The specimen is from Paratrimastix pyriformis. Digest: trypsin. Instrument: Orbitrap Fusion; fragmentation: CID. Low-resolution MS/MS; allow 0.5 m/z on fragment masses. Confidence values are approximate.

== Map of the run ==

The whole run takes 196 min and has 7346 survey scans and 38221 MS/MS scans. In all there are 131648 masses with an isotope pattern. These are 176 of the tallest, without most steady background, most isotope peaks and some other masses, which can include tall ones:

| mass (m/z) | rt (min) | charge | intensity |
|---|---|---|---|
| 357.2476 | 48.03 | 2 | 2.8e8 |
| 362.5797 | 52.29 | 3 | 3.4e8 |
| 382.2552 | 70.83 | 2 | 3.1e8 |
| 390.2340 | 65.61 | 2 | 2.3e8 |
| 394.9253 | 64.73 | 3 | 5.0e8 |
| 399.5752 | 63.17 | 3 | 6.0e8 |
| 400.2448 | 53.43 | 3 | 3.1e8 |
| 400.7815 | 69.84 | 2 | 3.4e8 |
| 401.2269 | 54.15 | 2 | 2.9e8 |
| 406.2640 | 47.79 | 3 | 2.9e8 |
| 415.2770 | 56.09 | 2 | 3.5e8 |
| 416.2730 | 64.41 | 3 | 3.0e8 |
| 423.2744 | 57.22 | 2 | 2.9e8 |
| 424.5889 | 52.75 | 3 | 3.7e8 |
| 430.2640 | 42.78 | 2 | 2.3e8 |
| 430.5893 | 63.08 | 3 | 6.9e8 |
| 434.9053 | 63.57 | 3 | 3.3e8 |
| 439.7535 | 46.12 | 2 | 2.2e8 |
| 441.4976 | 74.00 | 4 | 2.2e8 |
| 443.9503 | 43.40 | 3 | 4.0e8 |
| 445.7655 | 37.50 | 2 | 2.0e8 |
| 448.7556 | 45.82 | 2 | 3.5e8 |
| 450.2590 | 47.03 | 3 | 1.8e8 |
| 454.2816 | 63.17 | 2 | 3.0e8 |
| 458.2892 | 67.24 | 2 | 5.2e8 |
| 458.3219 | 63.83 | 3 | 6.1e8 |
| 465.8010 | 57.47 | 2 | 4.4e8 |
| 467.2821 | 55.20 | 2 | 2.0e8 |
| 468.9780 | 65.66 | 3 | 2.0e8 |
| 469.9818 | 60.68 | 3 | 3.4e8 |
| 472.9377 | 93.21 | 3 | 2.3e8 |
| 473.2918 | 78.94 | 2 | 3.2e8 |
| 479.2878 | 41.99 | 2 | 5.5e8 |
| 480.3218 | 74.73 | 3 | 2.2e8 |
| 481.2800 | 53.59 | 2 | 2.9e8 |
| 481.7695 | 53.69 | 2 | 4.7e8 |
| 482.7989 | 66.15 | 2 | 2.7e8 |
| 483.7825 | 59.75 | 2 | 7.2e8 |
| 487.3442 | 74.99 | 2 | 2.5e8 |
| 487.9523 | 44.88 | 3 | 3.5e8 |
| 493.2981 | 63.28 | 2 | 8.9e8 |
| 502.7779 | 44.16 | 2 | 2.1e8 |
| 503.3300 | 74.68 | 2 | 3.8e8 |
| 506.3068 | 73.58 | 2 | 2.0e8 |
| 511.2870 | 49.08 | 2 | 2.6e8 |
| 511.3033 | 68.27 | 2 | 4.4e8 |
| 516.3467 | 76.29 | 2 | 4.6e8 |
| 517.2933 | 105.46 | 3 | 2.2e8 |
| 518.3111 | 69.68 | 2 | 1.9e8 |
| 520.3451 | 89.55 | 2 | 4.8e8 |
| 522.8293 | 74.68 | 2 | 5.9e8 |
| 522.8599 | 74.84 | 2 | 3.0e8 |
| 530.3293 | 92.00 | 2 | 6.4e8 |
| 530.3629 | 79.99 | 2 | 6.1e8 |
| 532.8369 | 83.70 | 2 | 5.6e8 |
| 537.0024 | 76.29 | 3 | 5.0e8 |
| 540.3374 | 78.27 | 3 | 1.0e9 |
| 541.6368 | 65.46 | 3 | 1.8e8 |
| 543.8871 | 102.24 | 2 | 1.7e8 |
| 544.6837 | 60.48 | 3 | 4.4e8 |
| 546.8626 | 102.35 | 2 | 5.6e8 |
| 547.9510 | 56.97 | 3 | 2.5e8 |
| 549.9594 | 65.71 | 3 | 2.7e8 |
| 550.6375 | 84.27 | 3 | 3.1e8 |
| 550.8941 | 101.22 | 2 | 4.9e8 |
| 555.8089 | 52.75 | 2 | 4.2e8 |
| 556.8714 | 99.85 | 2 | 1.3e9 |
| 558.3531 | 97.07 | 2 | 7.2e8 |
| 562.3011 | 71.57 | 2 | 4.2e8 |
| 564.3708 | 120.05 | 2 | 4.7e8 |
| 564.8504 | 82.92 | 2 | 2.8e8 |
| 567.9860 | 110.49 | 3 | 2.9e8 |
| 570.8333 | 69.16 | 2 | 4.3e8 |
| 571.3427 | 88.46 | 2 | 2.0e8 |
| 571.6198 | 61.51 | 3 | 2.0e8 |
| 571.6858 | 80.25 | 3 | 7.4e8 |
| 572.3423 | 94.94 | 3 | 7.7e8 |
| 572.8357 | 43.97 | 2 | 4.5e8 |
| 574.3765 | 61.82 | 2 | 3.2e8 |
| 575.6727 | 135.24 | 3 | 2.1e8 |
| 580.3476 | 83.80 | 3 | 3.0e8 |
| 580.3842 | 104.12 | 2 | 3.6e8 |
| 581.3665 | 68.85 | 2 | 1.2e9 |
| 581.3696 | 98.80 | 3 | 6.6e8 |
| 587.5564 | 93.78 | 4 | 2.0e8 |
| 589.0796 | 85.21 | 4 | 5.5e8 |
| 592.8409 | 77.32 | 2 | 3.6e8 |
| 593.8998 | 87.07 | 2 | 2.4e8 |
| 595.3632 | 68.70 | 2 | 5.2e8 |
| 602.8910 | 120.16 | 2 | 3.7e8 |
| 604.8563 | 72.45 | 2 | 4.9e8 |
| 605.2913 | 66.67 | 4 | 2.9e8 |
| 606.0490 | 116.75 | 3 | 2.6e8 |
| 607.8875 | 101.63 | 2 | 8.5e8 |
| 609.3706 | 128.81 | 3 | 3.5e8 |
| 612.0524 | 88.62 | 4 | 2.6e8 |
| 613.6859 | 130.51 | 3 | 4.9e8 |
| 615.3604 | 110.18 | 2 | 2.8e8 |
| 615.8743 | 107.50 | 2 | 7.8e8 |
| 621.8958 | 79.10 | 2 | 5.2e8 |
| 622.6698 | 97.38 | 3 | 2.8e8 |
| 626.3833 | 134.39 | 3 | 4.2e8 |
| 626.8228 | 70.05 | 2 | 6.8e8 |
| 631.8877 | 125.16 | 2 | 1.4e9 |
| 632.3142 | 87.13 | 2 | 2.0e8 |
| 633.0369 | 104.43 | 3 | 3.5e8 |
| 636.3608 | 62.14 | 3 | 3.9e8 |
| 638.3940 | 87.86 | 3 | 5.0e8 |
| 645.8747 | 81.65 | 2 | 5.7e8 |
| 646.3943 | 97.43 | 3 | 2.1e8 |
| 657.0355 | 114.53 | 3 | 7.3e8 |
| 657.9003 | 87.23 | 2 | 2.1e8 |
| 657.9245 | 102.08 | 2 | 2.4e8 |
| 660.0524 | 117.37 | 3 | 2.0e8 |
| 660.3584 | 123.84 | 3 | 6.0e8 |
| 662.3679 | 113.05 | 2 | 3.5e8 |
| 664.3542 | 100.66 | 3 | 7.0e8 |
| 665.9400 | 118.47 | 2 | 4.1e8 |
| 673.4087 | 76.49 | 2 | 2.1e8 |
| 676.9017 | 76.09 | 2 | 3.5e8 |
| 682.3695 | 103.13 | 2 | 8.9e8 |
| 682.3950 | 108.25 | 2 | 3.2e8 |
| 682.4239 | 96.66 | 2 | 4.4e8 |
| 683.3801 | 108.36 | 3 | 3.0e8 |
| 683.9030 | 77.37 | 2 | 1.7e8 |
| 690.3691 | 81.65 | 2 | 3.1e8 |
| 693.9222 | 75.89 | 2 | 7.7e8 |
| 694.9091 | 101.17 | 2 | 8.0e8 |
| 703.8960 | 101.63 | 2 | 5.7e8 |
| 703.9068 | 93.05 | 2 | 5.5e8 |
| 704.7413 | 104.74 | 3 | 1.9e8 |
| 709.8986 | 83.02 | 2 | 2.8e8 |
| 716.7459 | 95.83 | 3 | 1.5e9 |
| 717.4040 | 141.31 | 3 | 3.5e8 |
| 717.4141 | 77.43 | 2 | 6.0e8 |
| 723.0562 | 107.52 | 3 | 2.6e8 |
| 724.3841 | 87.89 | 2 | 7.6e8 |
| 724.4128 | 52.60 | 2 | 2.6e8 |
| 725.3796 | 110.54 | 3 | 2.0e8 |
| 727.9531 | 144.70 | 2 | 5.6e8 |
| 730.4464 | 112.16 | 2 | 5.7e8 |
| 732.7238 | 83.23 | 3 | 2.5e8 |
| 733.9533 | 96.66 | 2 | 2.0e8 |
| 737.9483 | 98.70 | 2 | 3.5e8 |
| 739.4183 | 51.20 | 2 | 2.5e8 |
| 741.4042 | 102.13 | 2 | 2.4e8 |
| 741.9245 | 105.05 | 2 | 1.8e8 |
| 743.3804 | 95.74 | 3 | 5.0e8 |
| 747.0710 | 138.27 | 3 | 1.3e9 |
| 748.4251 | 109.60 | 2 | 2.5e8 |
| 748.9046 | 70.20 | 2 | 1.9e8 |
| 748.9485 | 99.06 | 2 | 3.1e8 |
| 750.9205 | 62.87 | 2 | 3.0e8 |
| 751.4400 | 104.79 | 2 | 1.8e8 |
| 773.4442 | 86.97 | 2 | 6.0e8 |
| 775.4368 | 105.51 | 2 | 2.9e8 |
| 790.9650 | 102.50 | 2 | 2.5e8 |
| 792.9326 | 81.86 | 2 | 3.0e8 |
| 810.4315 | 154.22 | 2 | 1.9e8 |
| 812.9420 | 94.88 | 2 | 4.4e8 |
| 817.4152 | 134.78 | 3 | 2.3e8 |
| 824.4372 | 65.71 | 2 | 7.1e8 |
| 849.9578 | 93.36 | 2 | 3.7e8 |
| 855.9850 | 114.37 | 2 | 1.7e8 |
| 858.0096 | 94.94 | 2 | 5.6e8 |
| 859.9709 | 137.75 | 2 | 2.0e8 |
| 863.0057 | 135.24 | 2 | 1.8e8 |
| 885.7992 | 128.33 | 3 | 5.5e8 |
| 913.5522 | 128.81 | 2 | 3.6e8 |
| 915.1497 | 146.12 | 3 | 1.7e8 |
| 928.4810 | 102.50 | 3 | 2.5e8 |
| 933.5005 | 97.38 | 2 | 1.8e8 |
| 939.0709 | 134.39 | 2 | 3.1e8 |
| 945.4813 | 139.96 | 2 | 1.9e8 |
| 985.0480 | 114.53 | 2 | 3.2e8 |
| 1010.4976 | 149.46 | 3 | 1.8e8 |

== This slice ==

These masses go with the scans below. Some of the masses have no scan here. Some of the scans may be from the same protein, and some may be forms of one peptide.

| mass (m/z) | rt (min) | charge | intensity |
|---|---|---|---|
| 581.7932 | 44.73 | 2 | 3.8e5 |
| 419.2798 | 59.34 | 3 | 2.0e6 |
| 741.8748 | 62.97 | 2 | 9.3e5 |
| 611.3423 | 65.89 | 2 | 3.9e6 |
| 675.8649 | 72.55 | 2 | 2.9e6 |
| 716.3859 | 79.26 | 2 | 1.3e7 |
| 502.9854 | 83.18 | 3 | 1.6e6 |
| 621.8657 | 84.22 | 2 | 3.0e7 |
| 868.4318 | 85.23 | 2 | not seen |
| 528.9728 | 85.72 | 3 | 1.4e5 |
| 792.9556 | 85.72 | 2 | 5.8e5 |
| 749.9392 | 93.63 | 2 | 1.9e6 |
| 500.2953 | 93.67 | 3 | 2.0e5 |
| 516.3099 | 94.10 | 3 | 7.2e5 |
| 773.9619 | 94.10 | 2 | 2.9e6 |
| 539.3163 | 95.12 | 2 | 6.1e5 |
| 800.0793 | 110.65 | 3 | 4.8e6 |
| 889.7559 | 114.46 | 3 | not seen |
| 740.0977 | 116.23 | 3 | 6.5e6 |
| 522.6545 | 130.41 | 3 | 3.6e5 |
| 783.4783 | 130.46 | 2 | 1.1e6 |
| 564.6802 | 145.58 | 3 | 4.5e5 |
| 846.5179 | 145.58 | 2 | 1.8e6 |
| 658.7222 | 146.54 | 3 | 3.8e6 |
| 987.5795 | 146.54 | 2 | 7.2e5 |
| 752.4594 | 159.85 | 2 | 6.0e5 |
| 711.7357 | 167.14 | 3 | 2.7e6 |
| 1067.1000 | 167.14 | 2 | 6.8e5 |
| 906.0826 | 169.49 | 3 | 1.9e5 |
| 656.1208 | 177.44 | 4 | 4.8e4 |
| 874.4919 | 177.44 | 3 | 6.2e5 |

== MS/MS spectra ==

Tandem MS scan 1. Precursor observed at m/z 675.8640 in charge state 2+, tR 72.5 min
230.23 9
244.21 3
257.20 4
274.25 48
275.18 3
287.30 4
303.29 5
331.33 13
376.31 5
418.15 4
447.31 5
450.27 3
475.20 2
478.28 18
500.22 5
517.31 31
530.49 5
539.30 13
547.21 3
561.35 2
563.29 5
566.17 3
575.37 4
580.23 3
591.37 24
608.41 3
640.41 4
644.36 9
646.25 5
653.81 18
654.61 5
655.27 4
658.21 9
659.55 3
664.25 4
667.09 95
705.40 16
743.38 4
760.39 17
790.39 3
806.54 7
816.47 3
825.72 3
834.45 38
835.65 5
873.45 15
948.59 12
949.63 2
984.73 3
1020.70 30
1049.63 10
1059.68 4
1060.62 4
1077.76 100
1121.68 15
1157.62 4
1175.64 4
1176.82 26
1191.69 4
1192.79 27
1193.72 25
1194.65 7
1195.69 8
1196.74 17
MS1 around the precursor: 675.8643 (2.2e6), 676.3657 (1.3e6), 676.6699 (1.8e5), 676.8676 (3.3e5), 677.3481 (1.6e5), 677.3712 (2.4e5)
Identified fragments: 274.25 [y2 +VR] | 517.31 [y4 +NE] | 760.39 [y6 +NE] | 873.45 [y7 +I] | 1020.70 [y8 +F] | 331.33 [b1 +(+229.16)-T] | 478.28 [b2 +F] | 591.37 [b3 +I] | 705.40 [b4 +N] | 834.45 [b5 +E] | 948.59 [b6 +N] | 1077.76 [b7 +E] | 257.20 [y2-17] | 500.22 [y4-17] | 743.38 [y6-17] | 816.47 [b5-18] | 1059.68 [b7-18] | 1060.62 [b7-17] | 303.29 [a1] | 450.27 [a2] | 806.54 [a5] | 667.09 [p-18^2] | 835.65 [b5 iso1] | 949.63 [b6 iso1]
Proposed peptide: (+229.16)-TFINENEVR
ID confidence: almost certain
Also possible: none in contention

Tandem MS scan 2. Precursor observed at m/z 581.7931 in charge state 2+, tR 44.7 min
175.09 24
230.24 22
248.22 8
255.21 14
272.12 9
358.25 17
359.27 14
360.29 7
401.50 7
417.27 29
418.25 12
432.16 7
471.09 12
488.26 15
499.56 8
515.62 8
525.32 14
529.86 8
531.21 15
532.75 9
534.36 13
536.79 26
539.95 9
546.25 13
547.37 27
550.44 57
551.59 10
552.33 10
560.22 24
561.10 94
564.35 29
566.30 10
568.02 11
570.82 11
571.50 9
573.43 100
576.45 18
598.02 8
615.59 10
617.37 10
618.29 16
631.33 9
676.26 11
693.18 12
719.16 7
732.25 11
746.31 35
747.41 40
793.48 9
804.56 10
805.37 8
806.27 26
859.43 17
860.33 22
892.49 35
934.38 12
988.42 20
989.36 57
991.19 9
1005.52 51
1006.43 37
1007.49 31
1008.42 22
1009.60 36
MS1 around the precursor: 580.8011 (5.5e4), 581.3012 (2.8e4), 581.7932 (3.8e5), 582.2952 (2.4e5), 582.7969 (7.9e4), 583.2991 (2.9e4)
Identified fragments: 175.09 [y1 +R] | 417.27 [y3 +IE] | 546.25 [y4 +E] | 488.26 [b2 +(+229.16)-EE] | 617.37 [b3 +E] | 746.31 [b4 +E] | 859.43 [b5 +I] | 988.42 [b6 +E]
Proposed peptide: (+229.16)-EEEEIER
ID confidence: more likely than not
Also possible: none in contention

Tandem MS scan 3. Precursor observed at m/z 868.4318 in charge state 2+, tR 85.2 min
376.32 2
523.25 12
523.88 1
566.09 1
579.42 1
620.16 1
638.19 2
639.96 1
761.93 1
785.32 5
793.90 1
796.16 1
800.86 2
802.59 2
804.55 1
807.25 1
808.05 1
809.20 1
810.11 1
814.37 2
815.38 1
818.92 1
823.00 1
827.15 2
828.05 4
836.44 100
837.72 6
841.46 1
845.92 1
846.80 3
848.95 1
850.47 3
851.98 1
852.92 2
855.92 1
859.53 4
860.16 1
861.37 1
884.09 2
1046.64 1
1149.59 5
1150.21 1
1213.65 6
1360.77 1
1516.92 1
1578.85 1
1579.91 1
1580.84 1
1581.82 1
Identified fragments: 523.25 [y2 +FK(+229.16)] | 1213.65 [b8] | 859.53 [p-18^2]
Proposed peptide: (+229.16)-AM(+15.99)NQNYMDFK(+229.16)
ID confidence: about even
Also possible: (+229.16)-AMNQNYM(+15.99)DFK(+229.16) (less likely)
The peaks do not settle the modification site.

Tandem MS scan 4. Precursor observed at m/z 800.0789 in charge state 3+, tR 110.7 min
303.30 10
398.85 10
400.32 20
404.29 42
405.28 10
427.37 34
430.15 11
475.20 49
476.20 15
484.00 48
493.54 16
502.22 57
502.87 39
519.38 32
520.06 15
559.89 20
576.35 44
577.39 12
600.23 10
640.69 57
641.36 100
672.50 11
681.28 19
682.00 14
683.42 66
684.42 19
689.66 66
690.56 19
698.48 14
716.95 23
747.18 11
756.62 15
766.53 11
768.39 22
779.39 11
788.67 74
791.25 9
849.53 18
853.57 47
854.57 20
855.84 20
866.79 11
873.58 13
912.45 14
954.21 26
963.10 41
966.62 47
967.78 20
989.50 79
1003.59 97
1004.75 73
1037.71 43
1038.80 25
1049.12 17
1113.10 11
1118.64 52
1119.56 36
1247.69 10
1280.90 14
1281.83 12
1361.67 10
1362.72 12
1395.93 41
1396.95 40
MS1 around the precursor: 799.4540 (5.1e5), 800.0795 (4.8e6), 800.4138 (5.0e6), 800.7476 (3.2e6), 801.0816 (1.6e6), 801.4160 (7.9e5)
Identified fragments: 303.30 [y2 +QR] | 404.29 [y3 +T] | 475.20 [y4 +A] | 576.35 [y5 +T] | 849.53 [y7 +C(+57.02)L] | 1003.59 [y9 +PG] | 1118.64 [y10 +D] | 559.89 [y10^2] | 1247.69 [y11 +E] | 1361.67 [y12 +N] | 681.28 [y12^2] | 716.95 [y13^2 +A] | 400.32 [b2 +(+229.16)-VA] | 683.42 [b5 +PAD] | 398.85 [b6^2 +I] | 853.57 [b7 +G] | 966.62 [b8 +L] | 1037.71 [b9 +A] | 1280.90 [b11 +NE] | 641.36 [b11^2] | 1395.93 [b12 +D] | 698.48 [b12^2] | 747.18 [b13^2 +P] | 855.84 [b15^2 +GC(+57.02)] | 912.45 [b16^2 +L] | 766.53 [b14-18^2] | 672.50 [y12-18^2 or y6-17] | 689.66 [b12-18^2 or y6] | 405.28 [y3 iso1] | 476.20 [y4 iso1] | 577.39 [y5 iso1] | 684.42 [b5 iso1] | 854.57 [b7 iso1] | 967.78 [b8 iso1] | 1004.75 [y9 iso1] | 1038.80 [b9 iso1] | 1119.56 [y10 iso1] | 1281.83 [b11 iso1] | 1396.95 [b12 iso1]
Proposed peptide: (+229.16)-VAPADIGLANEDPGC(+57.02)LTATQR
ID confidence: almost certain
Also possible: none in contention

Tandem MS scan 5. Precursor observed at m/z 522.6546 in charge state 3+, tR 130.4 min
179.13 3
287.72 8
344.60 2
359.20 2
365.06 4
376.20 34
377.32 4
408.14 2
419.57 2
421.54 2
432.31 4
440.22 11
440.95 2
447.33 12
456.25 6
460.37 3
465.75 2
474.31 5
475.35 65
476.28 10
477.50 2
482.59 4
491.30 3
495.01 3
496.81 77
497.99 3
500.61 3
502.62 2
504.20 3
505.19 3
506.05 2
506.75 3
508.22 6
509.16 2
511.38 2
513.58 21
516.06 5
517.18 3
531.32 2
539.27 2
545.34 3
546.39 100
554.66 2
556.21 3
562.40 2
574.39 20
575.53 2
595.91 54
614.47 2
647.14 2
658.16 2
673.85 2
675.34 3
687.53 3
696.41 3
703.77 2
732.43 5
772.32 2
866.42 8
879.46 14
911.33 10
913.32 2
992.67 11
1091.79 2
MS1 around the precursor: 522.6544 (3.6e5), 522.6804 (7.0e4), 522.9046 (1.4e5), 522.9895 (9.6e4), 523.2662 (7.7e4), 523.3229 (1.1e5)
Identified fragments: 376.20 [y1 +K(+229.16)] | 475.35 [y2 +V] | 574.39 [y3 +V] | 287.72 [y3^2] | 687.53 [y4 +L] | 562.40 [b3 +(+229.16)-SNM] | 675.34 [b4 +I] | 732.43 [b5 +G] | 879.46 [b6 +F] | 440.22 [b6^2] | 992.67 [b7 +L] | 496.81 [b7^2] | 546.39 [b8^2 +V] | 595.91 [b9^2 +V] | 545.34 [b3-17] | 377.32 [y1 iso1] | 476.28 [y2 iso1] | 575.53 [y3 iso1]
Proposed peptide: (+229.16)-SNMIGFLVVK(+229.16)
ID confidence: almost certain
Also possible: none in contention

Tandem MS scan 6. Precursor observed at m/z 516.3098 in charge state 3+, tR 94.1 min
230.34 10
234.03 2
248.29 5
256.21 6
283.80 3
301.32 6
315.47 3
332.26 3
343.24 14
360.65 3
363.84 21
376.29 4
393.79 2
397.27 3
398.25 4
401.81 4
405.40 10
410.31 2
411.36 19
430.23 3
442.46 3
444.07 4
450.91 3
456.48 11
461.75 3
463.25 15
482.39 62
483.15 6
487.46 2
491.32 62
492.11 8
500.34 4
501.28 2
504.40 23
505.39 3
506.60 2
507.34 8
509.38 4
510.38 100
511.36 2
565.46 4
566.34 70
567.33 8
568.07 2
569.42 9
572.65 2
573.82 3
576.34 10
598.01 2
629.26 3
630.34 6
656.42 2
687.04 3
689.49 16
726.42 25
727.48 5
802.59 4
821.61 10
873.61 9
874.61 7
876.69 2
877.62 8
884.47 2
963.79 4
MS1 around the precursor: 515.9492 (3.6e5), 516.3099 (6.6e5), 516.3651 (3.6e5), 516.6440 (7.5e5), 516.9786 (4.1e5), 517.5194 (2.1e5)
Identified fragments: 500.34 [y4] | 629.26 [y5 +E] | 726.42 [y6 +P] | 363.84 [y6^2] | 884.47 [y8 +GT] | 491.32 [y9^2 +P] | 301.32 [b1 +(+229.16)-A] | 398.25 [b2 +P] | 566.34 [b4 +PA] | 821.61 [b7 +PGT] | 411.36 [b7^2] | 482.39 [y4-18] | 405.40 [y7-18^2] | 510.38 [p-18^3] | 567.33 [b4 iso1] | 727.48 [y6 iso1]
Proposed peptide: (+229.16)-APPAPGTPEVLIR
ID confidence: almost certain
Also possible: none in contention

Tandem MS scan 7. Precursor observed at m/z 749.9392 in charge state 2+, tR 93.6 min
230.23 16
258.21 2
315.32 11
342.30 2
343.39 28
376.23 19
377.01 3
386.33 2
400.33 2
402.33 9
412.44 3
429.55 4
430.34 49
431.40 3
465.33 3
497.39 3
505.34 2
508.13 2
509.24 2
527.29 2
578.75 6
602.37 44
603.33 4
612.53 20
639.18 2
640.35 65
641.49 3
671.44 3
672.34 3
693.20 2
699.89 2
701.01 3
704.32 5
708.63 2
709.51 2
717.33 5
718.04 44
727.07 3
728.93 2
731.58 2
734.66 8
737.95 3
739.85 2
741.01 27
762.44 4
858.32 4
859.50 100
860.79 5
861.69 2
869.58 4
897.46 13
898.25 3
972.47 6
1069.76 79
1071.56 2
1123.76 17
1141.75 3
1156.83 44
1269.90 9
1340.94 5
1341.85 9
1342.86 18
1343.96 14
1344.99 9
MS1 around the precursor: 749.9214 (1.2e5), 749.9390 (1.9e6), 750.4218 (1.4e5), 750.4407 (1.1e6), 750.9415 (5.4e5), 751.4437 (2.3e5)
Identified fragments: 376.23 [y1 +K(+229.16)] | 505.34 [y2 +E] | 602.37 [y3 +P] | 762.44 [y4 +C(+57.02)] | 859.50 [y5 +P] | 972.47 [y6 +L] | 1069.76 [y7 +P] | 1156.83 [y8 +S] | 343.39 [b1 +(+229.16)-L] | 430.34 [b2 +S] | 527.29 [b3 +P] | 640.35 [b4 +L] | 897.46 [b6 +PC(+57.02)] | 1123.76 [b8 +PE] | 412.44 [b2-18] | 509.24 [b3-18] | 315.32 [a1] | 402.33 [a2] | 612.53 [a4] | 869.58 [a6] | 741.01 [p-18^2] | 431.40 [b2 iso1] | 603.33 [y3 iso1] | 641.49 [b4 iso1]
Proposed peptide: (+229.16)-LSPLPC(+57.02)PEK(+229.16)
ID confidence: almost certain
Also possible: none in contention

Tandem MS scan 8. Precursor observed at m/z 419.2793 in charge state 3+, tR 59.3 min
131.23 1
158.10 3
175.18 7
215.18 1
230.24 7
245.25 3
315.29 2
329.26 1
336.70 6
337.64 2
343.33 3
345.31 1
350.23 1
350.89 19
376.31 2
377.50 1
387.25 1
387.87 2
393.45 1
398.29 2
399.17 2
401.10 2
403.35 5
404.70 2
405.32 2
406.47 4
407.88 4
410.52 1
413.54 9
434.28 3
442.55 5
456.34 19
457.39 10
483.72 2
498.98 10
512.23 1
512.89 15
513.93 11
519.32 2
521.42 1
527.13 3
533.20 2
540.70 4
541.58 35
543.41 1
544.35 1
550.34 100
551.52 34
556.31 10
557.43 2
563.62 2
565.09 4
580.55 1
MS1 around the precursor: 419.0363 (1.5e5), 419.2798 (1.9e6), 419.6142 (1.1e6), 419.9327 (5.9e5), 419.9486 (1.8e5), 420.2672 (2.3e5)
Identified fragments: 175.18 [y1 +R] | 230.24 [y4^2 +NLG] | 556.31 [y5 +P] | 343.33 [b1 +(+229.16)-L] | 350.89 [b2^2 +K(+229.16)] | 456.34 [b4^2 +PN] | 512.89 [b5^2 +L] | 541.58 [b6^2 +G] | 158.10 [y1-17] | 413.54 [p-18^3] | 557.43 [y5 iso1]
Proposed peptide: (+229.16)-LK(+229.16)PNLGR
ID confidence: almost certain
Also possible: none in contention

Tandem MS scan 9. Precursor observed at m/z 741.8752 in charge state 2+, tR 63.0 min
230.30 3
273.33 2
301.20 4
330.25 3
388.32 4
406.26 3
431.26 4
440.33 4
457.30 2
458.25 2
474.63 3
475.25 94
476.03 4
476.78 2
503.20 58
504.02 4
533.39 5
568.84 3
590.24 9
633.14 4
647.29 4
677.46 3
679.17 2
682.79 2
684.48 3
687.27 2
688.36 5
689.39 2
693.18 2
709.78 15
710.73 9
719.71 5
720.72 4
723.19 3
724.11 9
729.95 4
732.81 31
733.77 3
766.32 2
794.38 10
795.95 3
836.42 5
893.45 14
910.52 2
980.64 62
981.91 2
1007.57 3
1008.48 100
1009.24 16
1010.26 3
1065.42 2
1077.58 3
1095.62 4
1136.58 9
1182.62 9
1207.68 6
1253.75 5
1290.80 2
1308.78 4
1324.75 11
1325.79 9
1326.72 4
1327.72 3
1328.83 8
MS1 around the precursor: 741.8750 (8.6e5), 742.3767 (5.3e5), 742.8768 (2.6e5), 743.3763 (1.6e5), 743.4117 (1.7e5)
Identified fragments: 836.42 [y8] | 980.64 [y10 +SG] | 1095.62 [y11 +D] | 1182.62 [y12 +S] | 301.20 [b1 +(+229.16)-A] | 388.32 [b2 +S] | 503.20 [b3 +D] | 647.29 [b5 +SG] | 794.38 [b6 +F] | 1008.48 [b8 +VD] | 1065.42 [b9 +G] | 1136.58 [b10 +A] | 1207.68 [b11 +A] | 330.25 [y3-17] | 457.30 [y5-18] | 458.25 [y5-17] | 1077.58 [y11-18] | 273.33 [a1] | 475.25 [y5 or a3] | 590.24 [y6 or b4] | 893.45 [y9 or b7] | 732.81 [p-18^2] | 504.02 [b3 iso1]
Proposed peptide: (+229.16)-ASDSGFVDGAATR
ID confidence: almost certain
Also possible: none in contention

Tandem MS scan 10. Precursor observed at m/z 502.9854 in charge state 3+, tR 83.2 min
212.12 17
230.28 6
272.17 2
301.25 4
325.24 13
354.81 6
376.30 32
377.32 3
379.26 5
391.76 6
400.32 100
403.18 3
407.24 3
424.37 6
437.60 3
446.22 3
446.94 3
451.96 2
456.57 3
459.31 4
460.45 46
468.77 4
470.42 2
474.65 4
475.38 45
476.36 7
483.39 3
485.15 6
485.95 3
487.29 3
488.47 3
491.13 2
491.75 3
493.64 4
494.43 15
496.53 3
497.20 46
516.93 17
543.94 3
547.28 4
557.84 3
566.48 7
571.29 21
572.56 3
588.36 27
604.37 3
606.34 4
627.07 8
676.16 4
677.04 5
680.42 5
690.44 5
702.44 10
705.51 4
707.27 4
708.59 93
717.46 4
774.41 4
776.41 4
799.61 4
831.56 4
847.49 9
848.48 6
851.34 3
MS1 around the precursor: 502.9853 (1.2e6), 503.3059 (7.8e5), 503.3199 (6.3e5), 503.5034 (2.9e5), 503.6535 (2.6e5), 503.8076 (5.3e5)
Identified fragments: 376.30 [y1 +K(+229.16)] | 475.38 [y2 +V] | 588.36 [y3 +I] | 702.44 [y4 +N] | 799.61 [y5 +P] | 400.32 [y5^2] | 571.29 [b3 +(+229.16)-LLD] | 708.59 [b4 +H] | 460.45 [b6^2 +PN] | 516.93 [b7^2 +I] | 497.20 [p-18^3] | 377.32 [y1 iso1] | 476.36 [y2 iso1]
Proposed peptide: (+229.16)-LLDHPNIVK(+229.16)
ID confidence: almost certain
Also possible: none in contention

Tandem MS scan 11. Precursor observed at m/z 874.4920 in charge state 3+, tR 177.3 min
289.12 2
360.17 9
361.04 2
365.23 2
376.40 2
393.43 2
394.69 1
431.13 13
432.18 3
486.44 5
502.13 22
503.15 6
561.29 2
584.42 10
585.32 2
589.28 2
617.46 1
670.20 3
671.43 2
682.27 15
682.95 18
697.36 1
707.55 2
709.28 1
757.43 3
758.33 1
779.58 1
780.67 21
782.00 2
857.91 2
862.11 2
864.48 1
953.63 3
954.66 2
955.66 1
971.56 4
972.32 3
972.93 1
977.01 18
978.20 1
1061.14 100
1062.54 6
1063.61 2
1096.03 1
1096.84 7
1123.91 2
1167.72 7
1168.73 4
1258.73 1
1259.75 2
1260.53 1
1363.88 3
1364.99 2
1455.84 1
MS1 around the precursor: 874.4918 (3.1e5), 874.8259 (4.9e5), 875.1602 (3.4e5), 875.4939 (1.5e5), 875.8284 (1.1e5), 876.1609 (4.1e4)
Identified fragments: 971.56 [y7] | 486.44 [y7^2] | 1167.72 [y9 +PV] | 584.42 [y9^2] | 1363.88 [y11 +PV] | 682.27 [y11^2] | 780.67 [y13^2 +PV] | 977.01 [y17^2] | 1061.14 [y19^2 +PA] | 289.12 [b2 +(+42.01)-MD] | 360.17 [b3 +A] | 431.13 [b4 +A] | 502.13 [b5 +A] | 670.20 [b7 +PA] | 1062.54 [b11] | 953.63 [y7-18] | 361.04 [b3 iso1] | 432.18 [b4 iso1] | 503.15 [b5 iso1] | 954.66 [y7-18 iso1] | 1063.61 [b11 iso1] | 1168.73 [y9 iso1] | 1364.99 [y11 iso1]
Proposed peptide: (+42.01)-MDAAAPAPVPVPVPVPVPDAAQLK(+229.16)
ID confidence: highly likely
Also possible: none in contention

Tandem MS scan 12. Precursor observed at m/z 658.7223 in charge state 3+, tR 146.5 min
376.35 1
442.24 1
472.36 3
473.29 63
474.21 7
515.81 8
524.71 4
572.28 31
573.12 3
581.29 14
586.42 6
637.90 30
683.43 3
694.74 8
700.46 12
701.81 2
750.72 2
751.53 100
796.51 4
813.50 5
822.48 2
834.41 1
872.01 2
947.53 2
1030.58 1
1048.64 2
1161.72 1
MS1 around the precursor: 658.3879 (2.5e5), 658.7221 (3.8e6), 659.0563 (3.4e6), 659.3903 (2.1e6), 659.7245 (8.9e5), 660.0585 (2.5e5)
Identified fragments: 376.35 [y1 +K(+229.16)] | 473.29 [y2 +P] | 586.42 [y3 +L] | 700.46 [y4 +N] | 813.50 [y5 +I] | 834.41 [b5] | 947.53 [b6 +I] | 1048.64 [b7 +T] | 524.71 [b7^2] | 1161.72 [b8 +I] | 581.29 [b8^2] | 637.90 [b9^2 +I] | 694.74 [b10^2 +N] | 751.53 [b11^2 +L] | 683.43 [y4-17] | 796.51 [y5-17] | 515.81 [b7-18^2] | 572.28 [b8-18^2]
Proposed peptide: (+229.16)-C(+57.02)PFEAITIINLPK(+229.16)
ID confidence: almost certain
Also possible: none in contention

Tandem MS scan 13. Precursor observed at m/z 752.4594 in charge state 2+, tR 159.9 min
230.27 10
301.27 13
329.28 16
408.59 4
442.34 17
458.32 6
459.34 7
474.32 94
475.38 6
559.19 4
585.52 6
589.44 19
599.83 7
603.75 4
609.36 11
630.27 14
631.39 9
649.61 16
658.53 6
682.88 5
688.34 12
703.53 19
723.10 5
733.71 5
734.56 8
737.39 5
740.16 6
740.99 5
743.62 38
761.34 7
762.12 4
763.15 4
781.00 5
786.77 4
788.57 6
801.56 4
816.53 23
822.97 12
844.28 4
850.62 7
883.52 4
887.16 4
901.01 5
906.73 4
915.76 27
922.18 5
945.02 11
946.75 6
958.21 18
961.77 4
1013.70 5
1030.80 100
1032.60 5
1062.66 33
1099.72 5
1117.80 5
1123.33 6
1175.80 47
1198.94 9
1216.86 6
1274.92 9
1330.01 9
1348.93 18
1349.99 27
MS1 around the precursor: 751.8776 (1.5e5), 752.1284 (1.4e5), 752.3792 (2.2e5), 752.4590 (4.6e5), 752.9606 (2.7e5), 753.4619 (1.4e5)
Identified fragments: 474.32 [y4] | 688.34 [y6 +VD] | 801.56 [y7 +I] | 458.32 [y8^2 +N] | 1062.66 [y9 +F] | 1175.80 [y10 +L] | 329.28 [b1 +(+229.16)-V] | 442.34 [b2 +L] | 703.53 [b4 +FN] | 816.53 [b5 +I] | 1030.80 [b7 +VD] | 1117.80 [b8 +S] | 1216.86 [b9 +V] | 1330.01 [b10 +I] | 1013.70 [b7-17] | 1099.72 [b8-18] | 1198.94 [b9-18] | 301.27 [a1] | 788.57 [a5] | 589.44 [y5 or b3] | 915.76 [b6 or y8] | 743.62 [p-18^2] | 475.38 [y4 iso1]
Proposed peptide: (+229.16)-VLFNIVDSVIR
ID confidence: almost certain
Also possible: none in contention

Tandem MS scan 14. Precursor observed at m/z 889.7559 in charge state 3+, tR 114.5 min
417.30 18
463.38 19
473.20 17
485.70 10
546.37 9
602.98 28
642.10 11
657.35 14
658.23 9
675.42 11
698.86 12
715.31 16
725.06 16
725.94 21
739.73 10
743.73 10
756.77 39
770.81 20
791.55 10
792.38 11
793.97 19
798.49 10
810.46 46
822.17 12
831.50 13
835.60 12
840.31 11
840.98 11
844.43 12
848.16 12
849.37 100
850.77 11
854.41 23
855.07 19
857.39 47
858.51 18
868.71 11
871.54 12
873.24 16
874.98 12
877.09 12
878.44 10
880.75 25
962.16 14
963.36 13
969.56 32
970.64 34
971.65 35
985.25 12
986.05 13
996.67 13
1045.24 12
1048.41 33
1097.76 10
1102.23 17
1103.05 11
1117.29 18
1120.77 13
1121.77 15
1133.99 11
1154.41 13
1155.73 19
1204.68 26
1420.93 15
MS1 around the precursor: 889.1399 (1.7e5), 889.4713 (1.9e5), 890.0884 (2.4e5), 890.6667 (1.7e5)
Identified fragments: 417.30 [y3 +IER] | 546.37 [y4 +E] | 675.42 [y5 +E] | 1048.41 [y8 +DEE] | 1155.73 [y19^2] | 473.20 [b2 +(+229.16)-QD] | 715.31 [b4 +EL] | 1204.68 [b8] | 810.46 [b12^2] | 657.35 [y5-18] | 798.49 [b5-18]
Proposed peptide: (+229.16)-QDELTFQISEQADEEEEIER
ID confidence: almost certain
Also possible: none in contention

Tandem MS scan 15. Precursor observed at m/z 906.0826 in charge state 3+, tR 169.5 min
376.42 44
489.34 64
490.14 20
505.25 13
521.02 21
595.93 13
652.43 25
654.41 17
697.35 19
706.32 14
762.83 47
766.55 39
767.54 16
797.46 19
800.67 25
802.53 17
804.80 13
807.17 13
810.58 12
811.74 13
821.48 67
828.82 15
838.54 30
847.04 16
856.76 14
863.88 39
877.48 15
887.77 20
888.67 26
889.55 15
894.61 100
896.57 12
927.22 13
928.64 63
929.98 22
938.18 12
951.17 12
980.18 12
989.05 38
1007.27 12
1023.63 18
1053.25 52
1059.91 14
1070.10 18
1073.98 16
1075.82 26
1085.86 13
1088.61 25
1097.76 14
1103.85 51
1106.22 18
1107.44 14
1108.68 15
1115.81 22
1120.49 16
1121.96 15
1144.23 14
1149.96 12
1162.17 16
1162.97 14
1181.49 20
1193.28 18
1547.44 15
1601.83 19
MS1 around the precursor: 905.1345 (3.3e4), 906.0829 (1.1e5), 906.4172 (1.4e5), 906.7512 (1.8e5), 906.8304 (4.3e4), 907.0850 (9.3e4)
Identified fragments: no ion series assigned
Proposed peptide: unassigned

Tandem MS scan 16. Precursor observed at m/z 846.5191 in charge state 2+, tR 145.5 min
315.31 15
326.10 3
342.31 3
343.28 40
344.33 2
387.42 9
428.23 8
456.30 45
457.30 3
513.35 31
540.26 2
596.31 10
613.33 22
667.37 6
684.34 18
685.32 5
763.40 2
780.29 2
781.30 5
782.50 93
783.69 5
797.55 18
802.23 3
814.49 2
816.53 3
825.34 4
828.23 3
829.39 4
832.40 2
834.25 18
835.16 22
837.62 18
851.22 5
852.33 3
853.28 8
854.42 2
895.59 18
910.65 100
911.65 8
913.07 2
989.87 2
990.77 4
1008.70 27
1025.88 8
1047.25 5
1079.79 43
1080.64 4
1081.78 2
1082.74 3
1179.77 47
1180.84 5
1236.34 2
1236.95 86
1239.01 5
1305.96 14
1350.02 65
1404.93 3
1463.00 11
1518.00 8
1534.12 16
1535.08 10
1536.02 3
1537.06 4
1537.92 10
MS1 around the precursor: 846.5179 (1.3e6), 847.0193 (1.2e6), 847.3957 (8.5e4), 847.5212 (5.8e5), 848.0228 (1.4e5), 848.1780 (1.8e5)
Identified fragments: 387.42 [y3 +VLR] | 613.33 [y5 +PE] | 684.34 [y6 +A] | 797.55 [y7 +L] | 910.65 [y8 +I] | 1082.74 [y10 +GD] | 1179.77 [y11 +P] | 1236.95 [y12 +G] | 1350.02 [y13 +L] | 343.28 [b1 +(+229.16)-L] | 456.30 [b2 +L] | 513.35 [b3 +G] | 782.50 [b6 +PGD] | 895.59 [b7 +I] | 1008.70 [b8 +L] | 1079.79 [b9 +A] | 1305.96 [b11 +PE] | 1404.93 [b12 +V] | 1518.00 [b13 +L] | 596.31 [y5-17] | 990.77 [b8-18] | 315.31 [a1] | 837.62 [p-18^2] | 457.30 [b2 iso1] | 685.32 [y6 iso1] | 783.69 [b6 iso1] | 911.65 [y8 iso1] | 1080.64 [b9 iso1] | 1180.84 [y11 iso1]
Proposed peptide: (+229.16)-LLGPGDILAPEVLR
ID confidence: almost certain
Also possible: none in contention

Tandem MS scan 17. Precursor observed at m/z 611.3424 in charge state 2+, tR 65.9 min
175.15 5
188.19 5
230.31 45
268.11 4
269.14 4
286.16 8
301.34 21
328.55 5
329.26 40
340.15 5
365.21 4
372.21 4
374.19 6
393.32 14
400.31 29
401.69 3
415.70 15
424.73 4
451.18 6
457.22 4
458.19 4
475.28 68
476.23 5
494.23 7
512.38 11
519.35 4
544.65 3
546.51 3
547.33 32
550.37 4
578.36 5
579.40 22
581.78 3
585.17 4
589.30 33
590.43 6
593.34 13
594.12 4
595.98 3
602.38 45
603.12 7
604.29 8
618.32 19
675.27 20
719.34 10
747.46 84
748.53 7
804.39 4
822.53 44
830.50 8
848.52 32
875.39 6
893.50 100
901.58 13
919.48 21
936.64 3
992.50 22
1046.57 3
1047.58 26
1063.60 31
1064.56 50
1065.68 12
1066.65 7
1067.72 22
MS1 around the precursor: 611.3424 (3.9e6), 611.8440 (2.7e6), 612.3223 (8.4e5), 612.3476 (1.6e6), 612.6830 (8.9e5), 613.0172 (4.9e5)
Identified fragments: 175.15 [y1 +R] | 374.19 [y3 +AQ] | 475.28 [y4 +T] | 604.29 [y5 +E] | 675.27 [y6 +A] | 822.53 [y7 +F] | 893.50 [y8 +A] | 329.26 [b1 +(+229.16)-V] | 400.31 [b2 +A] | 547.33 [b3 +F] | 618.32 [b4 +A] | 747.46 [b5 +E] | 848.52 [b6 +T] | 919.48 [b7 +A] | 1047.58 [b8 +Q] | 286.16 [y2-17] | 457.22 [y4-18] | 804.39 [y7-18] | 875.39 [y8-18] | 830.50 [b6-18] | 901.58 [b7-18] | 301.34 [a1] | 372.21 [a2] | 519.35 [a3] | 602.38 [p-18^2] | 476.23 [y4 iso1] | 748.53 [b5 iso1]
Proposed peptide: (+229.16)-VAFAETAQR
ID confidence: almost certain
Also possible: none in contention

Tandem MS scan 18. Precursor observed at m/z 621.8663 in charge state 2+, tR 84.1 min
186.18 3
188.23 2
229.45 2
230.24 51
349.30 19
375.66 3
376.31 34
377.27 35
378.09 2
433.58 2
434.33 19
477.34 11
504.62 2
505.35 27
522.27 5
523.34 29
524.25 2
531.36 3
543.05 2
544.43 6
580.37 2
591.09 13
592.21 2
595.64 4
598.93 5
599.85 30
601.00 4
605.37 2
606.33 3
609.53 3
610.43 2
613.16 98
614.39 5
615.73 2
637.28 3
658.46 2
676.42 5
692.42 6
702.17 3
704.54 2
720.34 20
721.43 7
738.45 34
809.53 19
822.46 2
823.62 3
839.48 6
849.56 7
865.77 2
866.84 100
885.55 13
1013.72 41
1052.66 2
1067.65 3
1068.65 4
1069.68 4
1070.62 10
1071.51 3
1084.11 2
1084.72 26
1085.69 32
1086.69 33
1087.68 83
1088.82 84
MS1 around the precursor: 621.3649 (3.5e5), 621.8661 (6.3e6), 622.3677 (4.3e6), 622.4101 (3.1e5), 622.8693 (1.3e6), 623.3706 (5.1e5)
Identified fragments: 376.31 [y1 +K(+229.16)] | 523.34 [y2 +F] | 738.45 [y4 +NT] | 809.53 [y5 +A] | 377.27 [b1 +(+229.16)-F] | 434.33 [b2 +G] | 505.35 [b3 +A] | 720.34 [b5 +NT] | 606.33 [y3-18] | 349.30 [a1] | 477.34 [a3] | 692.42 [a5] | 839.48 [a6] | 613.16 [p-18^2] | 378.09 [b1 iso1] | 524.25 [y2 iso1]
Proposed peptide: (+229.16)-FGANTFK(+229.16)
ID confidence: about even
Also possible: none in contention

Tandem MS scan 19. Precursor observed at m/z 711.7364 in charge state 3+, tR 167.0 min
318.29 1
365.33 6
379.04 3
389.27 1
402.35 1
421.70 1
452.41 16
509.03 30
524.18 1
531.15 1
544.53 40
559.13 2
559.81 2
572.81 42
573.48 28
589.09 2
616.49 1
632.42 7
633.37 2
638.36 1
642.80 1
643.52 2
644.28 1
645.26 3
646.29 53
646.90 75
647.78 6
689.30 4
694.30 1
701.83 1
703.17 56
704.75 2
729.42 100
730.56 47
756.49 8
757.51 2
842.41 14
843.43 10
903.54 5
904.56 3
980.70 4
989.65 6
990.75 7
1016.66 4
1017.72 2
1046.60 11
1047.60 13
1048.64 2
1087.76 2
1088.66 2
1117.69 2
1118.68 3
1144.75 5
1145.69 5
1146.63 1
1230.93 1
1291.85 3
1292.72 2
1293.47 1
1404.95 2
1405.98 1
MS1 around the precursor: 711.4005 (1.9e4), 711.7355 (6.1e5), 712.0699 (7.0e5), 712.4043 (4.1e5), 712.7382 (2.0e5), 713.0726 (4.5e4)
Identified fragments: 632.42 [y5] | 729.42 [y6 +P] | 365.33 [y6^2] | 842.41 [y7 +I] | 989.65 [y8 +F] | 1046.60 [y9 +G] | 1117.69 [y10 +A] | 689.30 [y12^2 +FL] | 756.49 [b5] | 903.54 [b6 +F] | 452.41 [b6^2] | 1016.66 [b7 +L] | 509.03 [b7^2] | 1087.76 [b8 +A] | 544.53 [b8^2] | 1144.75 [b9 +G] | 572.81 [b9^2] | 1291.85 [b10 +F] | 646.29 [b10^2] | 703.17 [b11^2 +I] | 633.37 [y5 iso1] | 730.56 [y6 iso1] | 757.51 [b5 iso1] | 904.56 [b6 iso1] | 1017.72 [b7 iso1] | 1292.72 [b10 iso1]
Proposed peptide: (+229.16)-EGINIFLAGFIPTENLR
ID confidence: almost certain
Also possible: none in contention

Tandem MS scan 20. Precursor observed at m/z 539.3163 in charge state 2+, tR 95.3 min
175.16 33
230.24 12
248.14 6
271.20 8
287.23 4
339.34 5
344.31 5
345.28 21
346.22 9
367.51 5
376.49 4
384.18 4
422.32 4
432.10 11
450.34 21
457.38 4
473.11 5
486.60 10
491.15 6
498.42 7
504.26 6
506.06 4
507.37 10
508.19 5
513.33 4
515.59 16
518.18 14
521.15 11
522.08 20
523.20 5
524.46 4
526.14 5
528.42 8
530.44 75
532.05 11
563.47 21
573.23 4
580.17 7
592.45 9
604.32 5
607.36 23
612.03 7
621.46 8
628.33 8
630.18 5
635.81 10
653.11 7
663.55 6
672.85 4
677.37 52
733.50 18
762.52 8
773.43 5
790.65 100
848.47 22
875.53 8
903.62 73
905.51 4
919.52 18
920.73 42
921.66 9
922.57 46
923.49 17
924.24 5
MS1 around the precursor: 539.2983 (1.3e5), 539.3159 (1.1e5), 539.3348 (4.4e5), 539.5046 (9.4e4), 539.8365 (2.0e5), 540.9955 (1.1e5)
Identified fragments: 175.16 [y1 +R] | 287.23 [b1 +(+229.16)-G] | 790.65 [b5] | 903.62 [b6 +L] | 271.20 [y2-17] | 513.33 [b3-17] | 762.52 [a5] | 677.37 [y5 or b4]
Proposed peptide: (+229.16)-GNEFLLR
ID confidence: more likely than not
Also possible: none in contention

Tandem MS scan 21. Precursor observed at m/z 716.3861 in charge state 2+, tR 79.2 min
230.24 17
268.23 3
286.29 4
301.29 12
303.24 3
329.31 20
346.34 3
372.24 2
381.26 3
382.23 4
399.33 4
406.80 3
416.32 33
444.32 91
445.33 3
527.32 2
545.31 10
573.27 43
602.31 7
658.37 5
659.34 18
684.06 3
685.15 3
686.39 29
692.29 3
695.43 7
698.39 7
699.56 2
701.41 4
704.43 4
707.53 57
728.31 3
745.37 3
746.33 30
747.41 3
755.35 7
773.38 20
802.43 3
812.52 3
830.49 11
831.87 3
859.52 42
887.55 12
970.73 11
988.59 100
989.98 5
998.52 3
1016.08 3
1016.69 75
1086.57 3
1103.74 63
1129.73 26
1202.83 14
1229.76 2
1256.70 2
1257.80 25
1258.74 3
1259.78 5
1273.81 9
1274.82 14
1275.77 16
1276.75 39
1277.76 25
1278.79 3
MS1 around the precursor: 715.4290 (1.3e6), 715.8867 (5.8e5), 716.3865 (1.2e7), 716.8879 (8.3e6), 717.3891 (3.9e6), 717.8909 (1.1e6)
Identified fragments: 303.24 [y2 +QR] | 602.31 [y5 +GEL] | 659.34 [y6 +G] | 746.33 [y7 +S] | 859.52 [y8 +L] | 988.59 [y9 +E] | 1103.74 [y10 +D] | 329.31 [b1 +(+229.16)-V] | 444.32 [b2 +D] | 573.27 [b3 +E] | 686.39 [b4 +L] | 773.38 [b5 +S] | 830.49 [b6 +G] | 887.55 [b7 +G] | 1016.69 [b8 +E] | 1129.73 [b9 +L] | 1257.80 [b10 +Q] | 286.29 [y2-17] | 399.33 [y3-17] | 527.32 [y4-18] | 728.31 [y7-18] | 1086.57 [y10-17] | 755.35 [b5-18] | 812.52 [b6-18] | 998.52 [b8-18] | 301.29 [a1] | 658.37 [a4] | 1229.76 [a10] | 416.32 [y3 or a2] | 545.31 [y4 or a3] | 707.53 [p-18^2] | 445.33 [b2 iso1] | 747.41 [y7 iso1] | 1258.74 [b10 iso1]
Proposed peptide: (+229.16)-VDELSGGELQR
ID confidence: almost certain
Also possible: none in contention

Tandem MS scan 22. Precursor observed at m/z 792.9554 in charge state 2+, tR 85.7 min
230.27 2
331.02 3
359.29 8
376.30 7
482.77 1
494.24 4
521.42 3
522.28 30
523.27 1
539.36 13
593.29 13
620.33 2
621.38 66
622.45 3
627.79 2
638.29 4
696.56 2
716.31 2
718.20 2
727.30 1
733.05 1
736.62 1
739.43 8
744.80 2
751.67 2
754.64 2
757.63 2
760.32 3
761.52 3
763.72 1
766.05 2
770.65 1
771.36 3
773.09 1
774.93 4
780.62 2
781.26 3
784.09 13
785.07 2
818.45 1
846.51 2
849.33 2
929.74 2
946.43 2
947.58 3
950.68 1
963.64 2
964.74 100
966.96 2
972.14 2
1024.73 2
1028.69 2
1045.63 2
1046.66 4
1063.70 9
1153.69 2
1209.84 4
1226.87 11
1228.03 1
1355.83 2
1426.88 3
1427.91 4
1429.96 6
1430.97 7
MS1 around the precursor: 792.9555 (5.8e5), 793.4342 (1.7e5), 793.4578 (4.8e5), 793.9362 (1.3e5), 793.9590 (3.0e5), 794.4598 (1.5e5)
Identified fragments: 376.30 [y1 +K(+229.16)] | 539.36 [y2 +Y] | 739.43 [y4 +TV] | 964.74 [y6 +PQ] | 1063.70 [y7 +V] | 1226.87 [y8 +Y] | 359.29 [b1 +(+229.16)-E] | 522.28 [b2 +Y] | 621.38 [b3 +V] | 846.51 [b5 +PQ] | 521.42 [y2-18] | 494.24 [a2] | 593.29 [a3] | 784.09 [p-18^2] | 523.27 [b2 iso1] | 622.45 [b3 iso1] | 1228.03 [y8 iso1]
Proposed peptide: (+229.16)-EYVPQTVYK(+229.16)
ID confidence: almost certain
Also possible: none in contention

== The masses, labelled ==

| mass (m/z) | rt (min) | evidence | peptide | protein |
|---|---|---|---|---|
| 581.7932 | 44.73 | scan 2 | (+229.16)-EEEEIER (uncertain) | ATP-binding cassette sub-family E member 1 (A0ABQ8U5P2), if the peptide is right |
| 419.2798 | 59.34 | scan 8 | (+229.16)-LK(+229.16)PNLGR | ATP-binding cassette sub-family E member 1 (A0ABQ8U5P2) |
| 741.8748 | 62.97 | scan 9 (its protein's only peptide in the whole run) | (+229.16)-ASDSGFVDGAATR | Right handed beta helix domain-containing protein (A0ABQ8UVZ4) (rests on one peptide) |
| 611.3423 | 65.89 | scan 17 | (+229.16)-VAFAETAQR | ATP-binding cassette sub-family A member 1 (A0ABQ8UU58) |
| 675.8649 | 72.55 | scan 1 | (+229.16)-TFINENEVR | Metal transporter cnnm-1 (A0ABQ8UGC5) |
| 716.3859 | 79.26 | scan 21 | (+229.16)-VDELSGGELQR | ATP-binding cassette sub-family E member 1 (A0ABQ8U5P2) |
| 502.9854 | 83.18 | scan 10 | (+229.16)-LLDHPNIVK(+229.16) | Glycogen synthase kinase-3 beta (A0ABQ8UA18) |
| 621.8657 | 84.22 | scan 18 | (+229.16)-FGANTFK(+229.16) (uncertain) | ATP-binding cassette sub-family E member 1 (A0ABQ8U5P2), if the peptide is right |
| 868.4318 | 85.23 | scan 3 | (+229.16)-AM(+15.99)NQNYMDFK(+229.16) (site uncertain) | Glycogen synthase kinase-3 beta (A0ABQ8UA18) |
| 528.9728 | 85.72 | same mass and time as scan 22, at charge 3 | (+229.16)-EYVPQTVYK(+229.16) | Glycogen synthase kinase-3 beta (A0ABQ8UA18) |
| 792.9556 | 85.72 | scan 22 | (+229.16)-EYVPQTVYK(+229.16) | Glycogen synthase kinase-3 beta (A0ABQ8UA18) |
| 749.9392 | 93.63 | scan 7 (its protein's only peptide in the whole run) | (+229.16)-LSPLPC(+57.02)PEK(+229.16) | MYND-type domain-containing protein (A0ABQ8UVK3) (rests on one peptide) |
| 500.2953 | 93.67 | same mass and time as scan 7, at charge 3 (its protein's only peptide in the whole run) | (+229.16)-LSPLPC(+57.02)PEK(+229.16) | MYND-type domain-containing protein (A0ABQ8UVK3) (rests on one peptide) |
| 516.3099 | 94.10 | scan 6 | (+229.16)-APPAPGTPEVLIR | ATP-binding cassette sub-family A member 1 (A0ABQ8UU58) |
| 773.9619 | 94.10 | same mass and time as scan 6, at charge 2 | (+229.16)-APPAPGTPEVLIR | ATP-binding cassette sub-family A member 1 (A0ABQ8UU58) |
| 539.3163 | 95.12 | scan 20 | (+229.16)-GNEFLLR (uncertain) | Eukaryotic translation initiation factor 3 subunit F (A0ABQ8UM62), if the peptide is right |
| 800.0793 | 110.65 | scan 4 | (+229.16)-VAPADIGLANEDPGC(+57.02)LTATQR | ATP-binding cassette sub-family A member 1 (A0ABQ8UU58) |
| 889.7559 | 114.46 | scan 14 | (+229.16)-QDELTFQISEQADEEEEIER | ATP-binding cassette sub-family E member 1 (A0ABQ8U5P2) |
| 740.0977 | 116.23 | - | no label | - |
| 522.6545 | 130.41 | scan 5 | (+229.16)-SNMIGFLVVK(+229.16) | Metal transporter cnnm-1 (A0ABQ8UGC5) |
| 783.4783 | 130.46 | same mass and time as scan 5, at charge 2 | (+229.16)-SNMIGFLVVK(+229.16) | Metal transporter cnnm-1 (A0ABQ8UGC5) |
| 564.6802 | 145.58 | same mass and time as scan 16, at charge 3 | (+229.16)-LLGPGDILAPEVLR | Metal transporter cnnm-1 (A0ABQ8UGC5) |
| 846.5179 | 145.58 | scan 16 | (+229.16)-LLGPGDILAPEVLR | Metal transporter cnnm-1 (A0ABQ8UGC5) |
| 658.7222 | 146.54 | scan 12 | (+229.16)-C(+57.02)PFEAITIINLPK(+229.16) | ATP-binding cassette sub-family E member 1 (A0ABQ8U5P2) |
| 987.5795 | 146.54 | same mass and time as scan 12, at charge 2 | (+229.16)-C(+57.02)PFEAITIINLPK(+229.16) | ATP-binding cassette sub-family E member 1 (A0ABQ8U5P2) |
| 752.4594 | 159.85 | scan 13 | (+229.16)-VLFNIVDSVIR | Eukaryotic translation initiation factor 3 subunit F (A0ABQ8UM62) |
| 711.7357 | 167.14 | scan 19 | (+229.16)-EGINIFLAGFIPTENLR | ATP-binding cassette sub-family E member 1 (A0ABQ8U5P2) |
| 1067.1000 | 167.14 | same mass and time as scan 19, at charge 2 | (+229.16)-EGINIFLAGFIPTENLR | ATP-binding cassette sub-family E member 1 (A0ABQ8U5P2) |
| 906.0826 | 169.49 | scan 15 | no label | - |
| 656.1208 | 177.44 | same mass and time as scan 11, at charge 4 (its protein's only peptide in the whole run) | (+42.01)-MDAAAPAPVPVPVPVPVPDAAQLK(+229.16) | Uncharacterized protein (A0ABQ8V105) (rests on one peptide) |
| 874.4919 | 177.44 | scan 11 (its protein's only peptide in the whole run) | (+42.01)-MDAAAPAPVPVPVPVPVPDAAQLK(+229.16) | Uncharacterized protein (A0ABQ8V105) (rests on one peptide) |

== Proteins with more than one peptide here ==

- Scans 1, 5 and 16: 3 peptides of Metal transporter cnnm-1 (PAPYR_5987, A0ABQ8UGC5). These scans cover residues 246-254, 310-319 and 683-696 of its 856 residues.
- Scans 3, 10 and 22: 3 peptides of Glycogen synthase kinase-3 beta (PAPYR_8683, A0ABQ8UA18). These scans cover residues 103-111, 133-141 and 299-308 of its 2411 residues.
- Scans 4, 6 and 17: 3 peptides of ATP-binding cassette sub-family A member 1 (PAPYR_655, A0ABQ8UU58). These scans cover residues 201-209, 1052-1072 and 1449-1461 of its 1825 residues.
- Scans 8, 12, 14, 19 and 21: 5 peptides of ATP-binding cassette sub-family E member 1 (PAPYR_11696, A0ABQ8U5P2). These scans cover residues 82-94, 144-150, 233-243, 326-342 and 345-364 of its 621 residues. Scans 2 and 18 may belong here too.